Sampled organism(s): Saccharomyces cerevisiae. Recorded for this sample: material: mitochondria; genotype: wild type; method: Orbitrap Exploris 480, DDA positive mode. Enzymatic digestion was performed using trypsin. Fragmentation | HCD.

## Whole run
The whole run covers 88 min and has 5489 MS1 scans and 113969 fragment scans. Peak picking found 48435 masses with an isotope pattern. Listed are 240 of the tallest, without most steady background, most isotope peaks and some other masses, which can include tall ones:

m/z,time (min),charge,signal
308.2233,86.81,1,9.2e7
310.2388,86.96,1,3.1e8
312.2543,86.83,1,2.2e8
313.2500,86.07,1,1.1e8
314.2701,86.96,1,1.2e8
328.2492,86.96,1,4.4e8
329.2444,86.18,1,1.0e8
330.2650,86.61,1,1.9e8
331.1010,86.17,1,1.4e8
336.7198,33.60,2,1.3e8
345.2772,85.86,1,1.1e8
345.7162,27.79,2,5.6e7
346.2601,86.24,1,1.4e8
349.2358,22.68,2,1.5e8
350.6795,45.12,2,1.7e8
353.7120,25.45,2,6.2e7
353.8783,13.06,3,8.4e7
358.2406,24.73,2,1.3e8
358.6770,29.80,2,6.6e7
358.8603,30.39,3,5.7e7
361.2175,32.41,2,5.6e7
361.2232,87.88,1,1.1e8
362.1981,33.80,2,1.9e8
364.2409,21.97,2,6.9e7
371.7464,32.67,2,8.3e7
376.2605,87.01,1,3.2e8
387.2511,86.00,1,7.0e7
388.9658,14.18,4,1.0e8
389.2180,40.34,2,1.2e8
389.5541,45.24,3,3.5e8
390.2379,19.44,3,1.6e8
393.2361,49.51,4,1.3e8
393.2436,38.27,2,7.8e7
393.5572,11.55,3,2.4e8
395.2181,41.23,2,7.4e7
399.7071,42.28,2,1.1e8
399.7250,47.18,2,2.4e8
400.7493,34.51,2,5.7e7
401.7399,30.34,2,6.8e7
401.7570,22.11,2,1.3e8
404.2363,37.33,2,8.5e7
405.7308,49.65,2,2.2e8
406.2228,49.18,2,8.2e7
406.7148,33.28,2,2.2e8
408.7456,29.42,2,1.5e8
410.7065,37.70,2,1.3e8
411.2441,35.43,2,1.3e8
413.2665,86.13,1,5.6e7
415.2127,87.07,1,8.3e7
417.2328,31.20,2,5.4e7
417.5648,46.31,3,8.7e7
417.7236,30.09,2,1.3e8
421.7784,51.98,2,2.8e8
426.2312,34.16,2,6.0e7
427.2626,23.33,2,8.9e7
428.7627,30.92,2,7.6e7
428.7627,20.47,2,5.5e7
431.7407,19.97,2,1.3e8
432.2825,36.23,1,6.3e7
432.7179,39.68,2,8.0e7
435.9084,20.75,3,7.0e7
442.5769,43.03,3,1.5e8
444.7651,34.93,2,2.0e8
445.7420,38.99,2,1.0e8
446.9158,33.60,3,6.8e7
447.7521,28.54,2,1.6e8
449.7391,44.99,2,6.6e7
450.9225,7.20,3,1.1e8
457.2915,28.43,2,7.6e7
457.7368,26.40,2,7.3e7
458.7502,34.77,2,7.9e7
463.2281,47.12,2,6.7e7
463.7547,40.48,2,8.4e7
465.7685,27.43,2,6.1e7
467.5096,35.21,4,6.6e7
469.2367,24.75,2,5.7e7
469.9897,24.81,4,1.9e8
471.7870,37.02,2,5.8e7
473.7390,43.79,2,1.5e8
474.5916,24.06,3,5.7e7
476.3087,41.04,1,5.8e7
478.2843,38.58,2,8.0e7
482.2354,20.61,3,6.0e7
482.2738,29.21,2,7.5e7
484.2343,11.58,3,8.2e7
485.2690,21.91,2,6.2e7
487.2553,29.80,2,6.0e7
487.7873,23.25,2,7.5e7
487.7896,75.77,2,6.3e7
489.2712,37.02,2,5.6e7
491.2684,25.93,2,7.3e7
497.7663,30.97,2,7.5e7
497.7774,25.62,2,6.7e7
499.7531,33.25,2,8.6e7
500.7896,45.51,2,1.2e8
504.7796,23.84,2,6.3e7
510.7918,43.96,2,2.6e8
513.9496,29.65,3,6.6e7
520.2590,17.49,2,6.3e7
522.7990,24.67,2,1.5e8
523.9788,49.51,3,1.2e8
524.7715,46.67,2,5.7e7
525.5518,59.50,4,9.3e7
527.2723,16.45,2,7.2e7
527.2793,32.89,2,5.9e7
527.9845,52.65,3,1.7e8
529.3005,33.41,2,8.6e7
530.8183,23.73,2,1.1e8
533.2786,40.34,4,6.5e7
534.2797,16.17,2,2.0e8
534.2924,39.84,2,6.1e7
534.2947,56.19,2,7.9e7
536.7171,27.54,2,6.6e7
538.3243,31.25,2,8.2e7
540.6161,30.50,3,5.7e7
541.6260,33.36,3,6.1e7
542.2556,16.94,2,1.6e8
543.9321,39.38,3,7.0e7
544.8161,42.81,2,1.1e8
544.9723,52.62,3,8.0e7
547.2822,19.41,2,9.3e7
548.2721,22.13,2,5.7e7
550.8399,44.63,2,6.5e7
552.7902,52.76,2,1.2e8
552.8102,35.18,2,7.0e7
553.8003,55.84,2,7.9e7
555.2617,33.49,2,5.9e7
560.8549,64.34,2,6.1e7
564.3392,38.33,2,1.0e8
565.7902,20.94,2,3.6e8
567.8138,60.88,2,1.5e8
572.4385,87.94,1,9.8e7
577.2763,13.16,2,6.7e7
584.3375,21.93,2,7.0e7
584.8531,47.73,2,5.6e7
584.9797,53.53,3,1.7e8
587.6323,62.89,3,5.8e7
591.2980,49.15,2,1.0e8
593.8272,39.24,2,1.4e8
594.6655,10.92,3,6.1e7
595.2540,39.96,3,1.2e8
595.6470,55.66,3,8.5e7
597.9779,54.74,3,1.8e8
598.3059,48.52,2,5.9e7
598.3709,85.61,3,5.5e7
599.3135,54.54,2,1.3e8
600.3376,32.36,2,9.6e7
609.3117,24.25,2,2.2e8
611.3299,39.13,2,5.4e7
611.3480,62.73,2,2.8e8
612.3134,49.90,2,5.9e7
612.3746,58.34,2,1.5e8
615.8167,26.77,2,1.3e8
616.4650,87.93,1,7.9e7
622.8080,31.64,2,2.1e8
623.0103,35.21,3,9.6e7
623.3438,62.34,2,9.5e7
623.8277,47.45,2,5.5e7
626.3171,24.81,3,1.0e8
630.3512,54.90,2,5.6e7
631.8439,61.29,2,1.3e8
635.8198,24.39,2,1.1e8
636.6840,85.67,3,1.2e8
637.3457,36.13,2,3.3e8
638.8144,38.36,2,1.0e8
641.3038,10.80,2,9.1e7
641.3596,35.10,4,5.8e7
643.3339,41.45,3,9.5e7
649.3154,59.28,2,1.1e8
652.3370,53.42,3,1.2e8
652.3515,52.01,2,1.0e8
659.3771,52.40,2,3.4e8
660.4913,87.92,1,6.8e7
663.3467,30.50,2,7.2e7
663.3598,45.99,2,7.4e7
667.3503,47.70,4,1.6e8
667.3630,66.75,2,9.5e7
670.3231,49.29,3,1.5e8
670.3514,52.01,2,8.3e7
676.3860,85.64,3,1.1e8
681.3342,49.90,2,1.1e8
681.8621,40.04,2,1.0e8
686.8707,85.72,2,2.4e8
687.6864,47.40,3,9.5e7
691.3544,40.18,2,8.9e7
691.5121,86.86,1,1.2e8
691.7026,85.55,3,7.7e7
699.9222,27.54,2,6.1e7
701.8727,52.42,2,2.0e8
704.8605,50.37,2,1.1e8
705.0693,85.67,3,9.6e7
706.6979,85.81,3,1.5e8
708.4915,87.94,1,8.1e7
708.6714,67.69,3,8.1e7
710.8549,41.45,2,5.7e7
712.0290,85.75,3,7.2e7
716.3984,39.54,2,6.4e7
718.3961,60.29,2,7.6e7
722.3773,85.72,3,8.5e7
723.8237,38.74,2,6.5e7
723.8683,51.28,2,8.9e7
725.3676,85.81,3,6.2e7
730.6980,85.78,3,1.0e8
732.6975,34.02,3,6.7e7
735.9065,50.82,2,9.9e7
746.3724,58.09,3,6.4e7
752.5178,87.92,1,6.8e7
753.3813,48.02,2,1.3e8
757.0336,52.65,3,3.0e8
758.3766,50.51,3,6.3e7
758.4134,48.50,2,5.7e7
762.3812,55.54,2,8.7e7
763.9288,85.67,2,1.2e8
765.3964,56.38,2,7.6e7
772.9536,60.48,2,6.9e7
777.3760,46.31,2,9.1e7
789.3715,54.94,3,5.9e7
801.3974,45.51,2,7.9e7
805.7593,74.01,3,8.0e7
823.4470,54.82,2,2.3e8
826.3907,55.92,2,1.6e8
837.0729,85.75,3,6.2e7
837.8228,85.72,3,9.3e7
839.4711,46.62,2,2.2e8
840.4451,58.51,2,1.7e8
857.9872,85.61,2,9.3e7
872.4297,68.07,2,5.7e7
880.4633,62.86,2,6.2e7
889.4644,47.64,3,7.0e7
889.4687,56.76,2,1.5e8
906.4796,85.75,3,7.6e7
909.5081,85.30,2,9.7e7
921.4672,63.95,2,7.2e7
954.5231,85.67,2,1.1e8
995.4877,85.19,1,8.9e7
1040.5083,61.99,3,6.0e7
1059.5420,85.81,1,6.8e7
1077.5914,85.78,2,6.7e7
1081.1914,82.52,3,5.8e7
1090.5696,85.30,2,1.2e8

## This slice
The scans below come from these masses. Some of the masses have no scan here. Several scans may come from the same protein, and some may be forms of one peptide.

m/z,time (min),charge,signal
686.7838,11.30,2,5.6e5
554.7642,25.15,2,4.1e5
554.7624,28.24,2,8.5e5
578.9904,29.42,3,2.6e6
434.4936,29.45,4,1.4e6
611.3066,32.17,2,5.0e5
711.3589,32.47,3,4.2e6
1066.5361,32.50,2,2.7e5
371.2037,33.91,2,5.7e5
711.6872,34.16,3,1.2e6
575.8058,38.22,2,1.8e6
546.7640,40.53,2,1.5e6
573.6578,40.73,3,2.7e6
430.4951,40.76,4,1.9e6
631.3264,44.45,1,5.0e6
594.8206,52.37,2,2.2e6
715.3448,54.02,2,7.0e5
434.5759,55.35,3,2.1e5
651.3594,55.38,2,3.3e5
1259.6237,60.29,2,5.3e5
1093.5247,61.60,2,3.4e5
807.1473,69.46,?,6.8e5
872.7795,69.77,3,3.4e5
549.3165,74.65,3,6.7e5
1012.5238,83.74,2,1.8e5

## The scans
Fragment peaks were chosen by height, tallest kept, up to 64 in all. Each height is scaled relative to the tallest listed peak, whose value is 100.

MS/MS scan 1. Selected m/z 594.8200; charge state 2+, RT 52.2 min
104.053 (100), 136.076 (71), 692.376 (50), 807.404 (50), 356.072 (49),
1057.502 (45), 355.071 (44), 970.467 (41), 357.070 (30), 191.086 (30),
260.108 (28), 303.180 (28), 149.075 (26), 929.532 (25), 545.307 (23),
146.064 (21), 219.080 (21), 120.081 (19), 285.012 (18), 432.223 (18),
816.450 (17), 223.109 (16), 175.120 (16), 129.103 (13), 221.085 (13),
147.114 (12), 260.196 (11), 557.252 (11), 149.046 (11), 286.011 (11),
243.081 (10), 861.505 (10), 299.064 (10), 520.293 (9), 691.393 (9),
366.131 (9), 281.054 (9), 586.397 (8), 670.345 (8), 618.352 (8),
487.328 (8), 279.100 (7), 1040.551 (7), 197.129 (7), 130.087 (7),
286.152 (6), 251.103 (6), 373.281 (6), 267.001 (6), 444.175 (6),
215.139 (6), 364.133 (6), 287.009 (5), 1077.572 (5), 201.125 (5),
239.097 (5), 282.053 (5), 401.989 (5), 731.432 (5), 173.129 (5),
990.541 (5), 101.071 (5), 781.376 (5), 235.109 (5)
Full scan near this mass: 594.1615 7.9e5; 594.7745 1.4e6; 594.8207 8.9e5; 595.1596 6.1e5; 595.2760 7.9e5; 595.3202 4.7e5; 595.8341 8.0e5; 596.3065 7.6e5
Annotation:
147.114 y1 +K
260.196 y2 +L
373.281 y3 +I
487.328 y4 +N
586.397 y5 +V
816.450 y7 +DD
929.532 y8 +I
260.108 b2 +MQ
129.103 y1-H2O
130.087 y1-NH3
1040.551 y9-NH3
520.293 y9-H2O++
243.081 b2-NH3
444.175 internal DDVN
101.071 imm. Q
104.053 imm. M
Shortlist: {"MQIDDVNILK": "high, 99%"}
Source protein: Octanoyltransferase, mitochondrial (LIP2, Q06005)
Apparently also in the isolation window: MSYDFLEQR, charge 2, m/z 594.77; its peaks: y1 175.120, b2 219.080, y2 303.180, y3 432.223, y4 545.307, y5 692.376, y6 807.404, y7 970.467, y8 1057.502

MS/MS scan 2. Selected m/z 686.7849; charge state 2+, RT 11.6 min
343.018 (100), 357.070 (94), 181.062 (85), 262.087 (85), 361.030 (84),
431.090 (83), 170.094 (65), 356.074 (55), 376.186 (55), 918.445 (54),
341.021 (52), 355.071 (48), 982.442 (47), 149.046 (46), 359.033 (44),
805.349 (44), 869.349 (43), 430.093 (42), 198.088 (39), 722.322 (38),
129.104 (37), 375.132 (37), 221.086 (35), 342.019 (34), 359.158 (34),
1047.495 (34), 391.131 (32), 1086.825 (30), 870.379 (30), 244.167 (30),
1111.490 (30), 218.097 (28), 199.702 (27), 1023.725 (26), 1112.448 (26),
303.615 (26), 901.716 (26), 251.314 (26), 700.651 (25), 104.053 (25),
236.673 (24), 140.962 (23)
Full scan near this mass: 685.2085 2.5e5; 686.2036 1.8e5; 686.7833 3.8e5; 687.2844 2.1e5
Annotation:
376.186 y3 +NDK
722.322 y6 +NTM
869.349 y7 +M[Oxidation]
982.442 y8 +I
1111.490 y9 +E
262.087 b2 +NM[Oxidation]
391.131 b3 +E
129.104 y1-H2O
359.158 y3-NH3
918.445 y8-CH4SO
198.088 b2-CH4SO
104.053 imm. M
Shortlist: {"NM[Oxidation]EIM[Oxidation]NTMNDK": "high, 98%"}
Source protein: Small ribosomal subunit protein uS3m (VAR1, P02381)

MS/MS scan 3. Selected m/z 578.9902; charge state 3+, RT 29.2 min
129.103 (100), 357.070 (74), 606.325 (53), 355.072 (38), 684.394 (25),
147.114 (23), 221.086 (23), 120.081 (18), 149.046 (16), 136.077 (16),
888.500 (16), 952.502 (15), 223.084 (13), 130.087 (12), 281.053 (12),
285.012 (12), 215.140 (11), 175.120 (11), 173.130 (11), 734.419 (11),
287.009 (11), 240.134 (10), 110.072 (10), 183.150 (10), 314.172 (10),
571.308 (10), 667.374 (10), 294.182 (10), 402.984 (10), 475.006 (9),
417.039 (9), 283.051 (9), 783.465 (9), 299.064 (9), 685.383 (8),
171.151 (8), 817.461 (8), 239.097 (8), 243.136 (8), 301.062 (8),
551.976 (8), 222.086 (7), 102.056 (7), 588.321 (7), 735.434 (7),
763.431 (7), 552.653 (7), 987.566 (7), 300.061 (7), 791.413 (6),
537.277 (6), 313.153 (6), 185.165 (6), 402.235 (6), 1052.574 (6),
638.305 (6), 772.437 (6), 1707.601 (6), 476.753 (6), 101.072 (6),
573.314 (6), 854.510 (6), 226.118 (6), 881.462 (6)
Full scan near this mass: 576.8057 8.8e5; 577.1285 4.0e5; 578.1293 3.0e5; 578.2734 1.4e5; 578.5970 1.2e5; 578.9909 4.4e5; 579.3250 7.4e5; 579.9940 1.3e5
Annotation:
147.114 y1 +K
294.182 y2 +F
606.325 y5 +PSQ
734.419 y6 +K
881.462 y7 +M[Oxidation]
952.502 y8 +A
476.753 y8++
571.308 b5
684.394 b6 +L
783.465 b7 +V
854.510 b8 +A
129.103 y1-H2O
130.087 y1-NH3
588.321 y5-H2O
817.461 y7-CH4SO
888.500 y8-CH4SO
987.566 y9-CH4SO
240.134 b2-H2O
667.374 b6-NH3
573.314 precursor-NH3+++
313.153 internal PSQ
314.172 internal LEA
101.072 imm. Q
102.056 imm. E
120.081 imm. F
Shortlist: {"KELEALVAM[Oxidation]KPSQFK": "high, 99%"}
Source protein: NADH-cytochrome b5 reductase 1 (CBR1, P38626)

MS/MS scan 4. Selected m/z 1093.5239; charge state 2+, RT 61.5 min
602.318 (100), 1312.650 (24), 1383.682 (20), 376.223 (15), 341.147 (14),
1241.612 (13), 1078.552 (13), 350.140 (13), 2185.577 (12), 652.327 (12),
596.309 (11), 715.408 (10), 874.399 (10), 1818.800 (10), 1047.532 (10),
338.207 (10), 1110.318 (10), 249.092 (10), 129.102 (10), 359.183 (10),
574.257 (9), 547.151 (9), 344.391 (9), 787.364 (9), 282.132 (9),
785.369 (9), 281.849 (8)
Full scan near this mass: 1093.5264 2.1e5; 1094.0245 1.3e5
Annotation:
376.223 y3 +TQK
602.318 y5 +PE
715.408 y6 +I
1078.552 y9 +ESF
1241.612 y10 +Y
1312.650 y11 +A
1383.682 y12 +A
249.092 b2 +TM[Oxidation]
350.140 b3 +T
874.399 b8
129.102 y1-H2O
341.147 internal PDQ
596.309 internal PDQIAA
Shortlist: {"TM[Oxidation]TPDQIAAYESFIPETQK": "high, 99%"}
Source protein: Octanoyltransferase, mitochondrial (LIP2, Q06005)

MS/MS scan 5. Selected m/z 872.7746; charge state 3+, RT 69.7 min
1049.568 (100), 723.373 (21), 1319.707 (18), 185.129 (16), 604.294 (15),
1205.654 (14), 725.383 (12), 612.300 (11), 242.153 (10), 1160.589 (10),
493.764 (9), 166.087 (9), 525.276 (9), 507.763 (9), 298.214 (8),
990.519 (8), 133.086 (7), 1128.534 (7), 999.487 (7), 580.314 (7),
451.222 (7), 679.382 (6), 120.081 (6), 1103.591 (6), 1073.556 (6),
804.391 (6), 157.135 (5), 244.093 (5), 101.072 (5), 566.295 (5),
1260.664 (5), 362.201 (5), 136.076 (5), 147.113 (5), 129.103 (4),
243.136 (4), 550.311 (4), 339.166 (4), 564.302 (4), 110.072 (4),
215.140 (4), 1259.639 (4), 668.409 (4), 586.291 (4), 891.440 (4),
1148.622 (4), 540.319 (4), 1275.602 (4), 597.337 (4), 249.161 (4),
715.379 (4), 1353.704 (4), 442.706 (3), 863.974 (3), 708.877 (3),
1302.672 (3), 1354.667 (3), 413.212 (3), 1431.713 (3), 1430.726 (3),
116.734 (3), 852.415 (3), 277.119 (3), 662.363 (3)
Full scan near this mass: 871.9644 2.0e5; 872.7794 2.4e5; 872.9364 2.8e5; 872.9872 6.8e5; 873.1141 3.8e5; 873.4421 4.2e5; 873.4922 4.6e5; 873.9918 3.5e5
Annotation:
147.113 y1 +K
362.201 y4 +TGG
525.276 y5 +Y
723.373 y7 +PT
852.415 y8 +E
999.487 y9 +F
1128.534 y10 +E
1275.602 y11 +F
804.391 b7
451.222 b8++ +P
507.763 b9++ +I
564.302 b10++ +I
129.103 y1-H2O
442.706 b8-NH3++
662.363 b12-H2O++
120.081 imm. F
136.076 imm. Y
Shortlist: {"VM[Oxidation]AM[Oxidation]KPNPIILTFEFEPTYTGGK": "high, 99%"}
Source protein: Octanoyltransferase, mitochondrial (LIP2, Q06005)
Apparently also in the isolation window: ALLQNGVPNILSSSGFK, charge 2, m/z 872.99; its peaks: b2 185.129, b3 298.214, b5 540.319, b6 597.337, y6 612.300, y10 1049.568, y12 1205.654, y13 1319.707

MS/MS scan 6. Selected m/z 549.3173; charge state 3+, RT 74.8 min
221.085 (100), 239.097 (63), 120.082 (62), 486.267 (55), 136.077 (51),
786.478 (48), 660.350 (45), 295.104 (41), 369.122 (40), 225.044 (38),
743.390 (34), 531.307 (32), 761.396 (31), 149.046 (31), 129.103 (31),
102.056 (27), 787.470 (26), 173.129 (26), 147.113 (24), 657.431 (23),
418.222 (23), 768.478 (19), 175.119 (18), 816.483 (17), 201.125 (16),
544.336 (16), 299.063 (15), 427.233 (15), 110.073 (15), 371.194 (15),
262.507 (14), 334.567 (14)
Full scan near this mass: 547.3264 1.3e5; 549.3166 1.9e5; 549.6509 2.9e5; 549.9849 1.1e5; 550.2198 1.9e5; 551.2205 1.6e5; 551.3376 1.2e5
Annotation:
147.113 y1 +K
657.431 y6
786.478 y7 +E
418.222 b3 +RNF
531.307 b4 +L
660.350 b5 +E
761.396 b6 +T
129.103 y1-H2O
743.390 b6-H2O
371.194 internal ELQ
102.056 imm. E
120.082 imm. F
Shortlist: {"RNFLETVELQVGLK": "high, 99%"}
Source protein: Large ribosomal subunit protein uL1A (RPL1A, P0CX43)

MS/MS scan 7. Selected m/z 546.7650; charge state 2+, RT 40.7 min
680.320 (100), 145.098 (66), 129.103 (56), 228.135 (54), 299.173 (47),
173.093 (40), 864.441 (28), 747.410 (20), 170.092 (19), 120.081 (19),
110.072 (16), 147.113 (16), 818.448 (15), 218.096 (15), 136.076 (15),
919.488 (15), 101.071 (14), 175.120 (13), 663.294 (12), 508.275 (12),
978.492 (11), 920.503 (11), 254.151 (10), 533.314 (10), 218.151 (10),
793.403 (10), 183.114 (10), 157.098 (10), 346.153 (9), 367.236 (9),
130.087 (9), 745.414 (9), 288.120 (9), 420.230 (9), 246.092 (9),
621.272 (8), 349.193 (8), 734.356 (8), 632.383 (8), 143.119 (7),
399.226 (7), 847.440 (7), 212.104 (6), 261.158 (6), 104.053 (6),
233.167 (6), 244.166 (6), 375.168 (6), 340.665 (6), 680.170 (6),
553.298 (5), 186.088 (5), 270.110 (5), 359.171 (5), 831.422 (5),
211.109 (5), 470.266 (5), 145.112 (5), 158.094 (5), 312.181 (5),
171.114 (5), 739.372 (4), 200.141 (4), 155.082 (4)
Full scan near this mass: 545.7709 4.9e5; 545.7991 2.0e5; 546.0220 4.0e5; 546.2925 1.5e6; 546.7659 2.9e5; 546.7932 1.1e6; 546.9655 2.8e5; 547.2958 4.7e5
Annotation:
147.113 y1 +K
261.158 y2 +N
621.272 y5 +DMN
734.356 y6 +L
847.440 y7 +L
978.492 y8 +M
246.092 b2 +NM
359.171 b3 +L
129.103 y1-H2O
130.087 y1-NH3
218.096 a2
104.053 imm. M
Shortlist: {"NMLLDMNNK": "fairly high, 90%"}
Source protein: Small ribosomal subunit protein uS3m (VAR1, P02381)
Apparently also in the isolation window: LNALPNYMR, charge 2, m/z 546.29; its peaks: y1 175.120, b2 228.135, b3 299.173, y5 680.320, y6 793.403, y7 864.441

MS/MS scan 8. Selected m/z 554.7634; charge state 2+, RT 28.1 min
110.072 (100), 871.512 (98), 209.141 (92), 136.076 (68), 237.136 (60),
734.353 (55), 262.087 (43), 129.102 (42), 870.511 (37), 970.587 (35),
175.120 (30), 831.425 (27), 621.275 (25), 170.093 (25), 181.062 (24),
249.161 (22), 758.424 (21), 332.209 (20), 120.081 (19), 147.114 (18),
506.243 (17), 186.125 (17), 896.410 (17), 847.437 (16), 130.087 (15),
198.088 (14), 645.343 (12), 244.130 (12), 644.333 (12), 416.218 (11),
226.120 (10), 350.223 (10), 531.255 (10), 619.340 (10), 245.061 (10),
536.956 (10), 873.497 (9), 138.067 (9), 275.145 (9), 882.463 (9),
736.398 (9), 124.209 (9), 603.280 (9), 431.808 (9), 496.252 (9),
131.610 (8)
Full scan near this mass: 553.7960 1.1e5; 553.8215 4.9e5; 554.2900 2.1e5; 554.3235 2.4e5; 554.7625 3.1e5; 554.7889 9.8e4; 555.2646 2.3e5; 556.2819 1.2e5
Against scan 7, this peptide measures about 16.00 Da heavier. The peaks in common include scan 7's y1, y5, y6 and y7. Moved by the same mass: that scan's b2 to 262.087.
Annotation:
147.114 y1 +K
506.243 y4 +MNN
621.275 y5 +D
734.353 y6 +L
847.437 y7 +L
262.087 b2 +NM[Oxidation]
603.280 b5 +LLD
129.102 y1-H2O
130.087 y1-NH3
244.130 y2-NH3
198.088 b2-CH4SO
245.061 b2-NH3
Shortlist: {"NM[Oxidation]LLDMNNK": "high, 99%"}
Source protein: Small ribosomal subunit protein uS3m (VAR1, P02381)

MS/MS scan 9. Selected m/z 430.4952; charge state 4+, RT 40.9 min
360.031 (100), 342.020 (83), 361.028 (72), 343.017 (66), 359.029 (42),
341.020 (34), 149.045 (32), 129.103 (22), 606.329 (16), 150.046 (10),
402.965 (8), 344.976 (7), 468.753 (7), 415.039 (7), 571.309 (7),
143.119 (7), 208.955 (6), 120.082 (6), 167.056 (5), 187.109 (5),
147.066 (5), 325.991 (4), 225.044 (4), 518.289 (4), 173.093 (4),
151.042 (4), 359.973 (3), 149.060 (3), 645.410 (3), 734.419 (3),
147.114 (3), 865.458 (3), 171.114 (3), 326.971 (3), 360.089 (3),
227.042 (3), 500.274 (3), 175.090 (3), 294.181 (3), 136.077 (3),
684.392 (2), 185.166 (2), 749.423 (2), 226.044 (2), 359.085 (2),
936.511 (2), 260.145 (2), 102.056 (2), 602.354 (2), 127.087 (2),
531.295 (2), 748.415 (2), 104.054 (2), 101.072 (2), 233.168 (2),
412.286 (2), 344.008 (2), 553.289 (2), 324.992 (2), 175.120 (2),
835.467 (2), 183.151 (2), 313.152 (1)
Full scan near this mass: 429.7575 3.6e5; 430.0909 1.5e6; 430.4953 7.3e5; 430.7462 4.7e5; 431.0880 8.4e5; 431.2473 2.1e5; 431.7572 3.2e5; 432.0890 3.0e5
Relative to scan 3, this peptide measures about 16.00 Da lighter. Shared peaks include that scan's b5, b6, y1, y2, y5 and y6. Shifted by that mass, divided by the ion's charge: that scan's y7 to 865.458, y8 to 936.511, y8++ to 468.753.
Annotation:
147.114 y1 +K
294.181 y2 +F
606.329 y5 +PSQ
734.419 y6 +K
865.458 y7 +M
936.511 y8 +A
468.753 y8++
518.289 y9++ +V
500.274 b4
571.309 b5 +A
684.392 b6 +L
129.103 y1-H2O
553.289 b5-H2O
101.072 imm. Q
102.056 imm. E
104.054 imm. M
120.082 imm. F
Shortlist: {"KELEALVAMKPSQFK": "fairly high, 90%"}
Source protein: NADH-cytochrome b5 reductase 1 (CBR1, P38626)

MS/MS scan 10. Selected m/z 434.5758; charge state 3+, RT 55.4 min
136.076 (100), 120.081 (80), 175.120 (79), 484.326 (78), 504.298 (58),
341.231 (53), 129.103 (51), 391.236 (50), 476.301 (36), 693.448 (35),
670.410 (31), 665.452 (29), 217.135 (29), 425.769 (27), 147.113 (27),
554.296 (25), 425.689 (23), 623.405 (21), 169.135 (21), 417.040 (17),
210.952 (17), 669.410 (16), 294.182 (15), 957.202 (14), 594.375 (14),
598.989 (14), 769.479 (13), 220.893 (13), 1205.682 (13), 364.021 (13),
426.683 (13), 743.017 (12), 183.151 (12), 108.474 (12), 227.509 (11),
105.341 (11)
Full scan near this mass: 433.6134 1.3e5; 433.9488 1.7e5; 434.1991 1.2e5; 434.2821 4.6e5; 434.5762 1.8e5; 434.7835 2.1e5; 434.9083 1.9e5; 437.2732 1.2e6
Annotation:
147.113 y1 +K
294.182 y2 +F
391.236 y3 +P
554.296 y4 +Y
341.231 b3 +RIA
504.298 b4 +Y
129.103 y1-H2O
476.301 a4
120.081 imm. F
136.076 imm. Y
Shortlist: {"RIAYPFYPFK": "high, 99%"}
Source protein: Small ribosomal subunit protein mS45 (MRPS35, P53292)

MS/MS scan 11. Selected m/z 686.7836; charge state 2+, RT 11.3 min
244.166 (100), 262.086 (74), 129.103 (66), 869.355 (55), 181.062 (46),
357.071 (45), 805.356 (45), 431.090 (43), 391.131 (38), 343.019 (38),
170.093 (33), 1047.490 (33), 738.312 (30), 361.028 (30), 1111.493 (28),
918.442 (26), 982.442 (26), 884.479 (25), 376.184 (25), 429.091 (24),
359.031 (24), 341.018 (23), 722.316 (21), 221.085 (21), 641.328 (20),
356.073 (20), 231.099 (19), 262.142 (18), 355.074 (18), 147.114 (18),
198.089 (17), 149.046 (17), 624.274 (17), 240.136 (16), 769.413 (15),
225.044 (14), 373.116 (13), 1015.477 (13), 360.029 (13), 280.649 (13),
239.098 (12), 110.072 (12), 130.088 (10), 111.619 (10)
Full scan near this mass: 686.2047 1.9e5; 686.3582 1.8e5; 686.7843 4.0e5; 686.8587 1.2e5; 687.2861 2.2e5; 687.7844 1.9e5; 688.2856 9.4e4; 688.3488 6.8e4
The same precursor as scan 2 and at about the same time. A modification may sit on another residue here, which would move the fragments between the two sites. The peaks in common include scan 2's b2, b3, y3, y7, y8 and y9.
Annotation:
147.114 y1 +K
262.142 y2 +D
376.184 y3 +N
624.274 y5 +TM[Oxidation]
738.312 y6 +N
869.355 y7 +M
982.442 y8 +I
1111.493 y9 +E
262.086 b2 +NM[Oxidation]
391.131 b3 +E
129.103 y1-H2O
130.088 y1-NH3
805.356 y7-CH4SO
918.442 y8-CH4SO
1047.490 y9-CH4SO
198.089 b2-CH4SO
373.116 b3-H2O
Shortlist: {"NM[Oxidation]EIMNTM[Oxidation]NDK": "fairly high, 90%", "NM[Oxidation]EIM[Oxidation]NTMNDK": "very low, 10%"}
Same sequence; the site is what is uncertain.
Source protein: Small ribosomal subunit protein uS3m (VAR1, P02381)

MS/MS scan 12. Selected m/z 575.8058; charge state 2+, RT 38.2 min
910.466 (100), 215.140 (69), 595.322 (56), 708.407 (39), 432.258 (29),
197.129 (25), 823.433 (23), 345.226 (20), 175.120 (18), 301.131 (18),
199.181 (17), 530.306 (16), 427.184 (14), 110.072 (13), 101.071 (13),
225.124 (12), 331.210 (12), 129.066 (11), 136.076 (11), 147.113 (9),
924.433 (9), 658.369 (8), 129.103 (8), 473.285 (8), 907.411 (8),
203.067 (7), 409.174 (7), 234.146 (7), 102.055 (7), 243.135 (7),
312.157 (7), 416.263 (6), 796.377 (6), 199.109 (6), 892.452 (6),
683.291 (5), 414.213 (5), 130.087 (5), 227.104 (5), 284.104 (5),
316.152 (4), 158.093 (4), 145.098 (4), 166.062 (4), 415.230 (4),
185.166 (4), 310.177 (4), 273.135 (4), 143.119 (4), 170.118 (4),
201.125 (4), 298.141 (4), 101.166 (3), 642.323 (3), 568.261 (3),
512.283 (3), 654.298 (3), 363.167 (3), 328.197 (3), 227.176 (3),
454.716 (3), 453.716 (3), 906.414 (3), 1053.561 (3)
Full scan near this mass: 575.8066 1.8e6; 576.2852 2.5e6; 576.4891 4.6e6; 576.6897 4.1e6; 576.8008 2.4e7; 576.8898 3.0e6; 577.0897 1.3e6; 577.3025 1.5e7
Annotation:
147.113 y1 +K
310.177 y2 +Y
568.261 y4 +EE
683.291 y5 +D
796.377 y6 +L
924.433 y7 +Q
227.176 b2 +LI
129.103 y1-H2O
130.087 y1-NH3
907.411 y7-NH3
453.716 y7-H2O++
199.181 a2
101.071 imm. Q
102.055 imm. E
136.076 imm. Y
Shortlist: {"LIQLDEEYK": "fairly high, 90%"}
Source protein: Octanoyltransferase, mitochondrial (LIP2, Q06005)

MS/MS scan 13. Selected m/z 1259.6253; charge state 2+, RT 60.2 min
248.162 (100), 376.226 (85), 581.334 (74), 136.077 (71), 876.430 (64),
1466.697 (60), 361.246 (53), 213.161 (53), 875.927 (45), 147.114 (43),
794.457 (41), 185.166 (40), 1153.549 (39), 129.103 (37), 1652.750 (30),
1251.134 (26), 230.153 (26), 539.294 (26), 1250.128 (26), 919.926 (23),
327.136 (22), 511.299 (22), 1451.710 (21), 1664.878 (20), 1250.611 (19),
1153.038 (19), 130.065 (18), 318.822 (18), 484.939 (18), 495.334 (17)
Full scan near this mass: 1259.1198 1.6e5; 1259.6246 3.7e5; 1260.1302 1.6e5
Annotation:
147.114 y1 +K
248.162 y2 +T
361.246 y3 +I
581.334 y5 +GY
794.457 y8 +GGV
1451.710 y13
875.927 y16++ +SPD
1153.038 y20++
213.161 b2 +IV
376.226 b3 +Y
539.294 b4 +Y
1466.697 b12
1652.750 b13 +W
129.103 y1-H2O
230.153 y2-H2O
185.166 a2
1250.128 precursor-H2O++
1250.611 precursor-NH3++
327.136 internal YY
136.077 imm. Y
876.430 y16++ M+1
1153.549 y20++ M+1
Shortlist: {"IVYYLDSPDREDWAGGVGYITK picked at isotope +1": "high, 99%"}
Source protein: a variant or close relative of NADH-cytochrome b5 reductase 1 (CBR1, P38626)

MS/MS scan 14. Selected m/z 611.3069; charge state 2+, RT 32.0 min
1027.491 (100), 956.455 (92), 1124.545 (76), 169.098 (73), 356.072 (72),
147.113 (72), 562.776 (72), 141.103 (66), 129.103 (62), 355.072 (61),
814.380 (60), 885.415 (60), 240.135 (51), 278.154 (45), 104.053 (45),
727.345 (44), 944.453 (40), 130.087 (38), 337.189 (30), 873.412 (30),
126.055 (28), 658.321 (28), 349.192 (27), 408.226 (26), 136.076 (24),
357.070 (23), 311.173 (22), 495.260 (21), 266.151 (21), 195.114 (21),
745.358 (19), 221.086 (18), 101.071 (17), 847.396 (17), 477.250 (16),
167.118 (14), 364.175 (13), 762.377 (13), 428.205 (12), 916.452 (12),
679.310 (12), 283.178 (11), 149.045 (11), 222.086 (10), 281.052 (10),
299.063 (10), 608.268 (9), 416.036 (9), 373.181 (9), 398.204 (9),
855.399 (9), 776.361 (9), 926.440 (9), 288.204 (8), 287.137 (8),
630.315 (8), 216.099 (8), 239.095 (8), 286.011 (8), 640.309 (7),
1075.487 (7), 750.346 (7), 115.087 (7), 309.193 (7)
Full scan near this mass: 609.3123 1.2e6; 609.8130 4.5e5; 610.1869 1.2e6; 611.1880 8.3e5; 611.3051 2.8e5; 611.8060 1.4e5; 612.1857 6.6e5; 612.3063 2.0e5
Annotation:
147.113 y1 +K
278.154 y2 +M
349.192 y3 +A
477.250 y4 +Q
727.345 y6 +YS
364.175 y6++
814.380 y7 +S
885.415 y8 +A
956.455 y9 +A
1027.491 y10 +A
1124.545 y11 +P
562.776 y11++
195.114 b2 +PP
266.151 b3 +A
337.189 b4 +A
408.226 b5 +A
495.260 b6 +S
658.321 b7 +Y
745.358 b8 +S
873.412 b9 +Q
944.453 b10 +A
1075.487 b11 +M
129.103 y1-H2O
130.087 y1-NH3
640.309 b7-H2O
855.399 b9-H2O
926.440 b10-H2O
167.118 a2
309.193 a4
916.452 a10
141.103 internal PA-CO
169.098 internal PA
216.099 internal SQ
240.135 internal PAA
287.137 internal SQA
311.173 internal PAAA
398.204 internal PAAAS
101.071 imm. Q
104.053 imm. M
136.076 imm. Y
Shortlist: {"PPAAASYSQAMK": "fairly high, 90%"}
Source protein: Protein MMF1, mitochondrial (MMF1, P40185)

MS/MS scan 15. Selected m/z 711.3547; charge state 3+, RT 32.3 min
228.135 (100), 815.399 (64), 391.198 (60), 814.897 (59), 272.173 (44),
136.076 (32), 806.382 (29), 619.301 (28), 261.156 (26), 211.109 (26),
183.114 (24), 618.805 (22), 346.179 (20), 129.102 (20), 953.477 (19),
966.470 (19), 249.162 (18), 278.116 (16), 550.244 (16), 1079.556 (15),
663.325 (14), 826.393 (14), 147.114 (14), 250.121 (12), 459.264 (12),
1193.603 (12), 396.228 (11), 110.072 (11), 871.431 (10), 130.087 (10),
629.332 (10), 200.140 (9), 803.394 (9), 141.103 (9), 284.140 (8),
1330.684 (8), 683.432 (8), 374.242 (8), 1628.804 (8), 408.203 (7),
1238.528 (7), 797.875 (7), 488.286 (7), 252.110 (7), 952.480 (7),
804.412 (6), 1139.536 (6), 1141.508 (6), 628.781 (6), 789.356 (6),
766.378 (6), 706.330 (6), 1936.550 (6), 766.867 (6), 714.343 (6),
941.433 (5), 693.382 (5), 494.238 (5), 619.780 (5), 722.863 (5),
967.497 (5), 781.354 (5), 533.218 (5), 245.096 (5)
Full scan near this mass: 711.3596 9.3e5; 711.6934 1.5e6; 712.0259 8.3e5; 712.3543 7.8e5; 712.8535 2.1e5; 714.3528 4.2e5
Annotation:
147.114 y1 +K
261.156 y2 +N
374.242 y3 +I
488.286 y4 +N
803.394 y7 +NNS
966.470 y8 +Y
1079.556 y9 +L
1193.603 y10 +N
1330.684 y11 +H
722.863 y12++ +N
766.378 y13++ +S
1628.804 y14 +P
814.897 y14++
871.431 y15++ +I
228.135 b2 +LN
391.198 b3 +Y
129.102 y1-H2O
130.087 y1-NH3
714.343 y12-NH3++
806.382 y14-NH3++
211.109 b2-NH3
200.140 a2
250.121 internal NY-CO
252.110 internal NH
278.116 internal NY
550.244 internal PSNHN
663.325 internal PSNHNL
110.072 imm. H
136.076 imm. Y
815.399 y14++ M+1
Shortlist: {"LNYIPSNHNLYNNSNINK": "fairly high, 90%"}
Source protein: Small ribosomal subunit protein uS3m (VAR1, P02381)

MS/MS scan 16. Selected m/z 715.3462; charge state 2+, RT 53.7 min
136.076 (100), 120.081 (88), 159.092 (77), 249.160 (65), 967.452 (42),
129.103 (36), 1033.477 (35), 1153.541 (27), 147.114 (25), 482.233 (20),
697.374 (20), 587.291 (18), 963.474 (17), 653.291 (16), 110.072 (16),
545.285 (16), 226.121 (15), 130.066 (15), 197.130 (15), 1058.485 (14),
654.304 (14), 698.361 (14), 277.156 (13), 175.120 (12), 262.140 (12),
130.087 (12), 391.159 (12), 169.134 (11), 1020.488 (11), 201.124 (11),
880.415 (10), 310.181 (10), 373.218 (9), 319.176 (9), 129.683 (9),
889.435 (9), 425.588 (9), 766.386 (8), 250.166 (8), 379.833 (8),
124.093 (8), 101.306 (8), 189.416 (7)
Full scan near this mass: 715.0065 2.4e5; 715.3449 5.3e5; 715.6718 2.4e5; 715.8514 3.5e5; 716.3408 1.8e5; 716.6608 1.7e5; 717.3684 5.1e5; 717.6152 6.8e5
Annotation:
147.114 y1 +K
310.181 y2 +Y
653.291 y5 +NNN[Deamidated]
766.386 y6 +I
880.415 y7 +N
967.452 y8 +S
1153.541 y9 +W
277.156 b2 +YL
129.103 y1-H2O
130.087 y1-NH3
249.160 a2
136.076 imm. Y
159.092 imm. W
Shortlist: {"YLWSNINNN[Deamidated]YK": "very low, 35%", "YLWSNINN[Deamidated]NYK": "very low, 30%", "YLWSNIN[Deamidated]NNYK": "very low, 30%"}
Same sequence; the site is what is uncertain.
Source protein: Small ribosomal subunit protein uS3m (VAR1, P02381)

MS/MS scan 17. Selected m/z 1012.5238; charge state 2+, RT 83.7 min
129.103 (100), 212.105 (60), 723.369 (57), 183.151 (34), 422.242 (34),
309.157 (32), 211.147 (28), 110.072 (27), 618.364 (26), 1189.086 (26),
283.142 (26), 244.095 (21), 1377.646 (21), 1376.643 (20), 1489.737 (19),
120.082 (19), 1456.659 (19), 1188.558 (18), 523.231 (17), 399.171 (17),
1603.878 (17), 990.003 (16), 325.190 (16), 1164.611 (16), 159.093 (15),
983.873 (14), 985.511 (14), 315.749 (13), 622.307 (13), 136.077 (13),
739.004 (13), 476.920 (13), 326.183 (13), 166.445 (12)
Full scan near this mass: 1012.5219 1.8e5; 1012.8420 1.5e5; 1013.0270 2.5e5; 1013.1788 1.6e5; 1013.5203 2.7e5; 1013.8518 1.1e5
Annotation:
723.369 y7
1376.643 y12
1489.737 y13 +L
212.105 b2 +PN
309.157 b3 +P
422.242 b4 +I
129.103 y1-H2O
325.190 internal NPI
120.082 imm. F
136.077 imm. Y
1377.646 y12 M+1
Shortlist: {"PNPIILTFEFEPTYTGGK": "fairly high, 90%"}
Source protein: Octanoyltransferase, mitochondrial (LIP2, Q06005)

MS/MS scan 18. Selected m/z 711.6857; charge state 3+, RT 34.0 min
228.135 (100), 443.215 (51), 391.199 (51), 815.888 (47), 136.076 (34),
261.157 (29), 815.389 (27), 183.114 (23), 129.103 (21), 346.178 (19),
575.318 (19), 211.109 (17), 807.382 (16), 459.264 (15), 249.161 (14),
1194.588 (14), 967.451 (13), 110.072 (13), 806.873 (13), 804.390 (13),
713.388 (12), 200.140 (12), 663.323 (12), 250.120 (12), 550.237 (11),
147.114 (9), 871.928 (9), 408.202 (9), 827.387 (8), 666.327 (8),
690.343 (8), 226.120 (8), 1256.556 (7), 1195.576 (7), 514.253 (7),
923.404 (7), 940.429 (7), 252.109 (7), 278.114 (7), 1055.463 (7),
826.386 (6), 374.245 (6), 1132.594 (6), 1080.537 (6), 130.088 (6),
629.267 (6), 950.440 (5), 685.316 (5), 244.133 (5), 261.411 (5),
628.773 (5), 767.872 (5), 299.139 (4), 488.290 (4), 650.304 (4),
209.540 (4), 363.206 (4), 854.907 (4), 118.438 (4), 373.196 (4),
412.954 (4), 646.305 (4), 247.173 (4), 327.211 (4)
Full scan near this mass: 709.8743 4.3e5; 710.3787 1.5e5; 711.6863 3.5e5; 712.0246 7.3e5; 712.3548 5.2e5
Relative to scan 15, this peptide measures about 0.99 Da heavier. Shared peaks include scan 15's b2, b3, y1, y2, y3 and y4. Shifted by that mass, divided by the ion's charge: scan 15's y7 to 804.390, y8 to 967.451, y9 to 1080.537, y10 to 1194.588, y14++ to 815.389.
Annotation:
147.114 y1 +K
261.157 y2 +N
374.245 y3 +I
488.290 y4 +N
575.318 y5 +S
690.343 y6 +N[Deamidated]
804.390 y7 +N
967.451 y8 +Y
1080.537 y9 +L
1194.588 y10 +N
666.327 y11++ +H
815.389 y14++ +PSN
871.928 y15++ +I
228.135 b2 +LN
391.199 b3 +Y
129.103 y1-H2O
130.088 y1-NH3
244.133 y2-NH3
806.873 y14-NH3++
211.109 b2-NH3
200.140 a2
363.206 a3
250.120 internal NY-CO
252.109 internal NH
278.114 internal NY
299.139 internal PSN
550.237 internal PSNHN
663.323 internal PSNHNL
110.072 imm. H
136.076 imm. Y
807.382 y14-NH3++ M+1
815.888 y14++ M+1
Shortlist: {"LNYIPSNHNLYNN[Deamidated]SNINK": "high, 98%"}
Source protein: Small ribosomal subunit protein uS3m (VAR1, P02381)

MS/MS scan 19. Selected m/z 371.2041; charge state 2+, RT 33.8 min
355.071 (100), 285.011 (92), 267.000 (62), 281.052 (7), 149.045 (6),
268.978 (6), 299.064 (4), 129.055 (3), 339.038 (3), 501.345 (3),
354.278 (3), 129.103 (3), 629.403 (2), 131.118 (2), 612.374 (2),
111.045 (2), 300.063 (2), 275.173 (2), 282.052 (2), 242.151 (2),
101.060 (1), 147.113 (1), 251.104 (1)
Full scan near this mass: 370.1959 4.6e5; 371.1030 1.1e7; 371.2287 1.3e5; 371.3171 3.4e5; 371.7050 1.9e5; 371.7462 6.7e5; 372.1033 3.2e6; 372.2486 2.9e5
Annotation: no assignments
Shortlist: unidentified

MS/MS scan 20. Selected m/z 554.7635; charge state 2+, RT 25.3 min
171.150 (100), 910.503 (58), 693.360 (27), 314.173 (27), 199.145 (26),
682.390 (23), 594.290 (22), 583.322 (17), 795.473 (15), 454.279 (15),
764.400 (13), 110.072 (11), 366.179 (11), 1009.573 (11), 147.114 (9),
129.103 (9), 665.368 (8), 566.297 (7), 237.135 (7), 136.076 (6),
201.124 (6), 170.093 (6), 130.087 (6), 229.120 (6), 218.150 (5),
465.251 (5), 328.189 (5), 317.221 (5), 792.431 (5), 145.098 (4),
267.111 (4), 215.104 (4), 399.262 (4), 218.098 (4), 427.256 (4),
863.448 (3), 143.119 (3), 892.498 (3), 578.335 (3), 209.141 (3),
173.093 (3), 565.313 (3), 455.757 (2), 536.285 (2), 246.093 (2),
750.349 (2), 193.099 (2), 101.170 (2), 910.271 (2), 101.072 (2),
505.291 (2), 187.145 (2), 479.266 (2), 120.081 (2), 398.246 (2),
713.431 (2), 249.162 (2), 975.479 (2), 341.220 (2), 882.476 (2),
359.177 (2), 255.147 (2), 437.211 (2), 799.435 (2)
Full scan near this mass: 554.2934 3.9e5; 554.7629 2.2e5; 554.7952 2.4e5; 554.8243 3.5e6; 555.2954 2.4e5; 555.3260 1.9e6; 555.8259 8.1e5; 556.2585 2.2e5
Compared with scan 7, this peptide measures about 16.00 Da heavier. The peaks in common include that scan's b2, b3 and y1. Shifted by that mass: scan 7's y6 to 750.349.
Annotation:
147.114 y1 +K
750.349 y6
246.093 b2 +NM
359.177 b3 +L
129.103 y1-H2O
130.087 y1-NH3
799.435 y7-CH4SO
218.098 a2
Shortlist: {"NMLLDM[Oxidation]NNK": "fairly high, 90%"}
Source protein: Small ribosomal subunit protein uS3m (VAR1, P02381)

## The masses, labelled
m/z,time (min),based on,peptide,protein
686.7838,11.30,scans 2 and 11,NM[Oxidation]EIM[Oxidation]NTMNDK,VAR1
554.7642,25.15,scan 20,NMLLDM[Oxidation]NNK,VAR1
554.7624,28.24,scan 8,NM[Oxidation]LLDMNNK,VAR1
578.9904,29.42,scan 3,KELEALVAM[Oxidation]KPSQFK,CBR1
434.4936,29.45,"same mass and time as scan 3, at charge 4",KELEALVAM[Oxidation]KPSQFK,CBR1
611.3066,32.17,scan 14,PPAAASYSQAMK,MMF1
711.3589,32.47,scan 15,LNYIPSNHNLYNNSNINK,VAR1
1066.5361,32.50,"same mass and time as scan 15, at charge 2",LNYIPSNHNLYNNSNINK,VAR1
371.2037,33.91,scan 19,not assigned,-
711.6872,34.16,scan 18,LNYIPSNHNLYNN[Deamidated]SNINK,VAR1
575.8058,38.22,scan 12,LIQLDEEYK,LIP2
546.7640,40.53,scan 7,NMLLDMNNK,VAR1
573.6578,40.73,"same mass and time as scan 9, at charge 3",KELEALVAMKPSQFK,CBR1
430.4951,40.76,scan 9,KELEALVAMKPSQFK,CBR1
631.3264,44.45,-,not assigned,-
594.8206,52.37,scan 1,MQIDDVNILK,LIP2
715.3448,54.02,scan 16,YLWSNINNN[Deamidated]YK (site uncertain),VAR1
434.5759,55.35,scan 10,RIAYPFYPFK,MRPS35
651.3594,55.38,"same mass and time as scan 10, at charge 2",RIAYPFYPFK,MRPS35
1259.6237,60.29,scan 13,IVYYLDSPDREDWAGGVGYITK picked at isotope +1,a variant or close relative of CBR1
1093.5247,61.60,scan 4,TM[Oxidation]TPDQIAAYESFIPETQK,LIP2
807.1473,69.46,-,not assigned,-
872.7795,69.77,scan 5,VM[Oxidation]AM[Oxidation]KPNPIILTFEFEPTYTGGK,LIP2
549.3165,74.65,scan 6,RNFLETVELQVGLK,RPL1A
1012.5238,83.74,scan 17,PNPIILTFEFEPTYTGGK,LIP2

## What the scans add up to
- Scans 1, 4, 5, 12 and 17: 5 peptides of Octanoyltransferase, mitochondrial (LIP2, Q06005). These scans cover residues 81-89, 105-127, 132-150 and 316-325 of its 328 residues.
- Scans 2, 7, 8, 11, 15, 16, 18 and 20: 4 peptides of Small ribosomal subunit protein uS3m (VAR1, P02381). These scans cover residues 40-48, 103-113 and 357-385 of its 398 residues.
- Scans 3, 9 and 13: 2 peptides of NADH-cytochrome b5 reductase 1 (CBR1, P38626) or of its close relatives.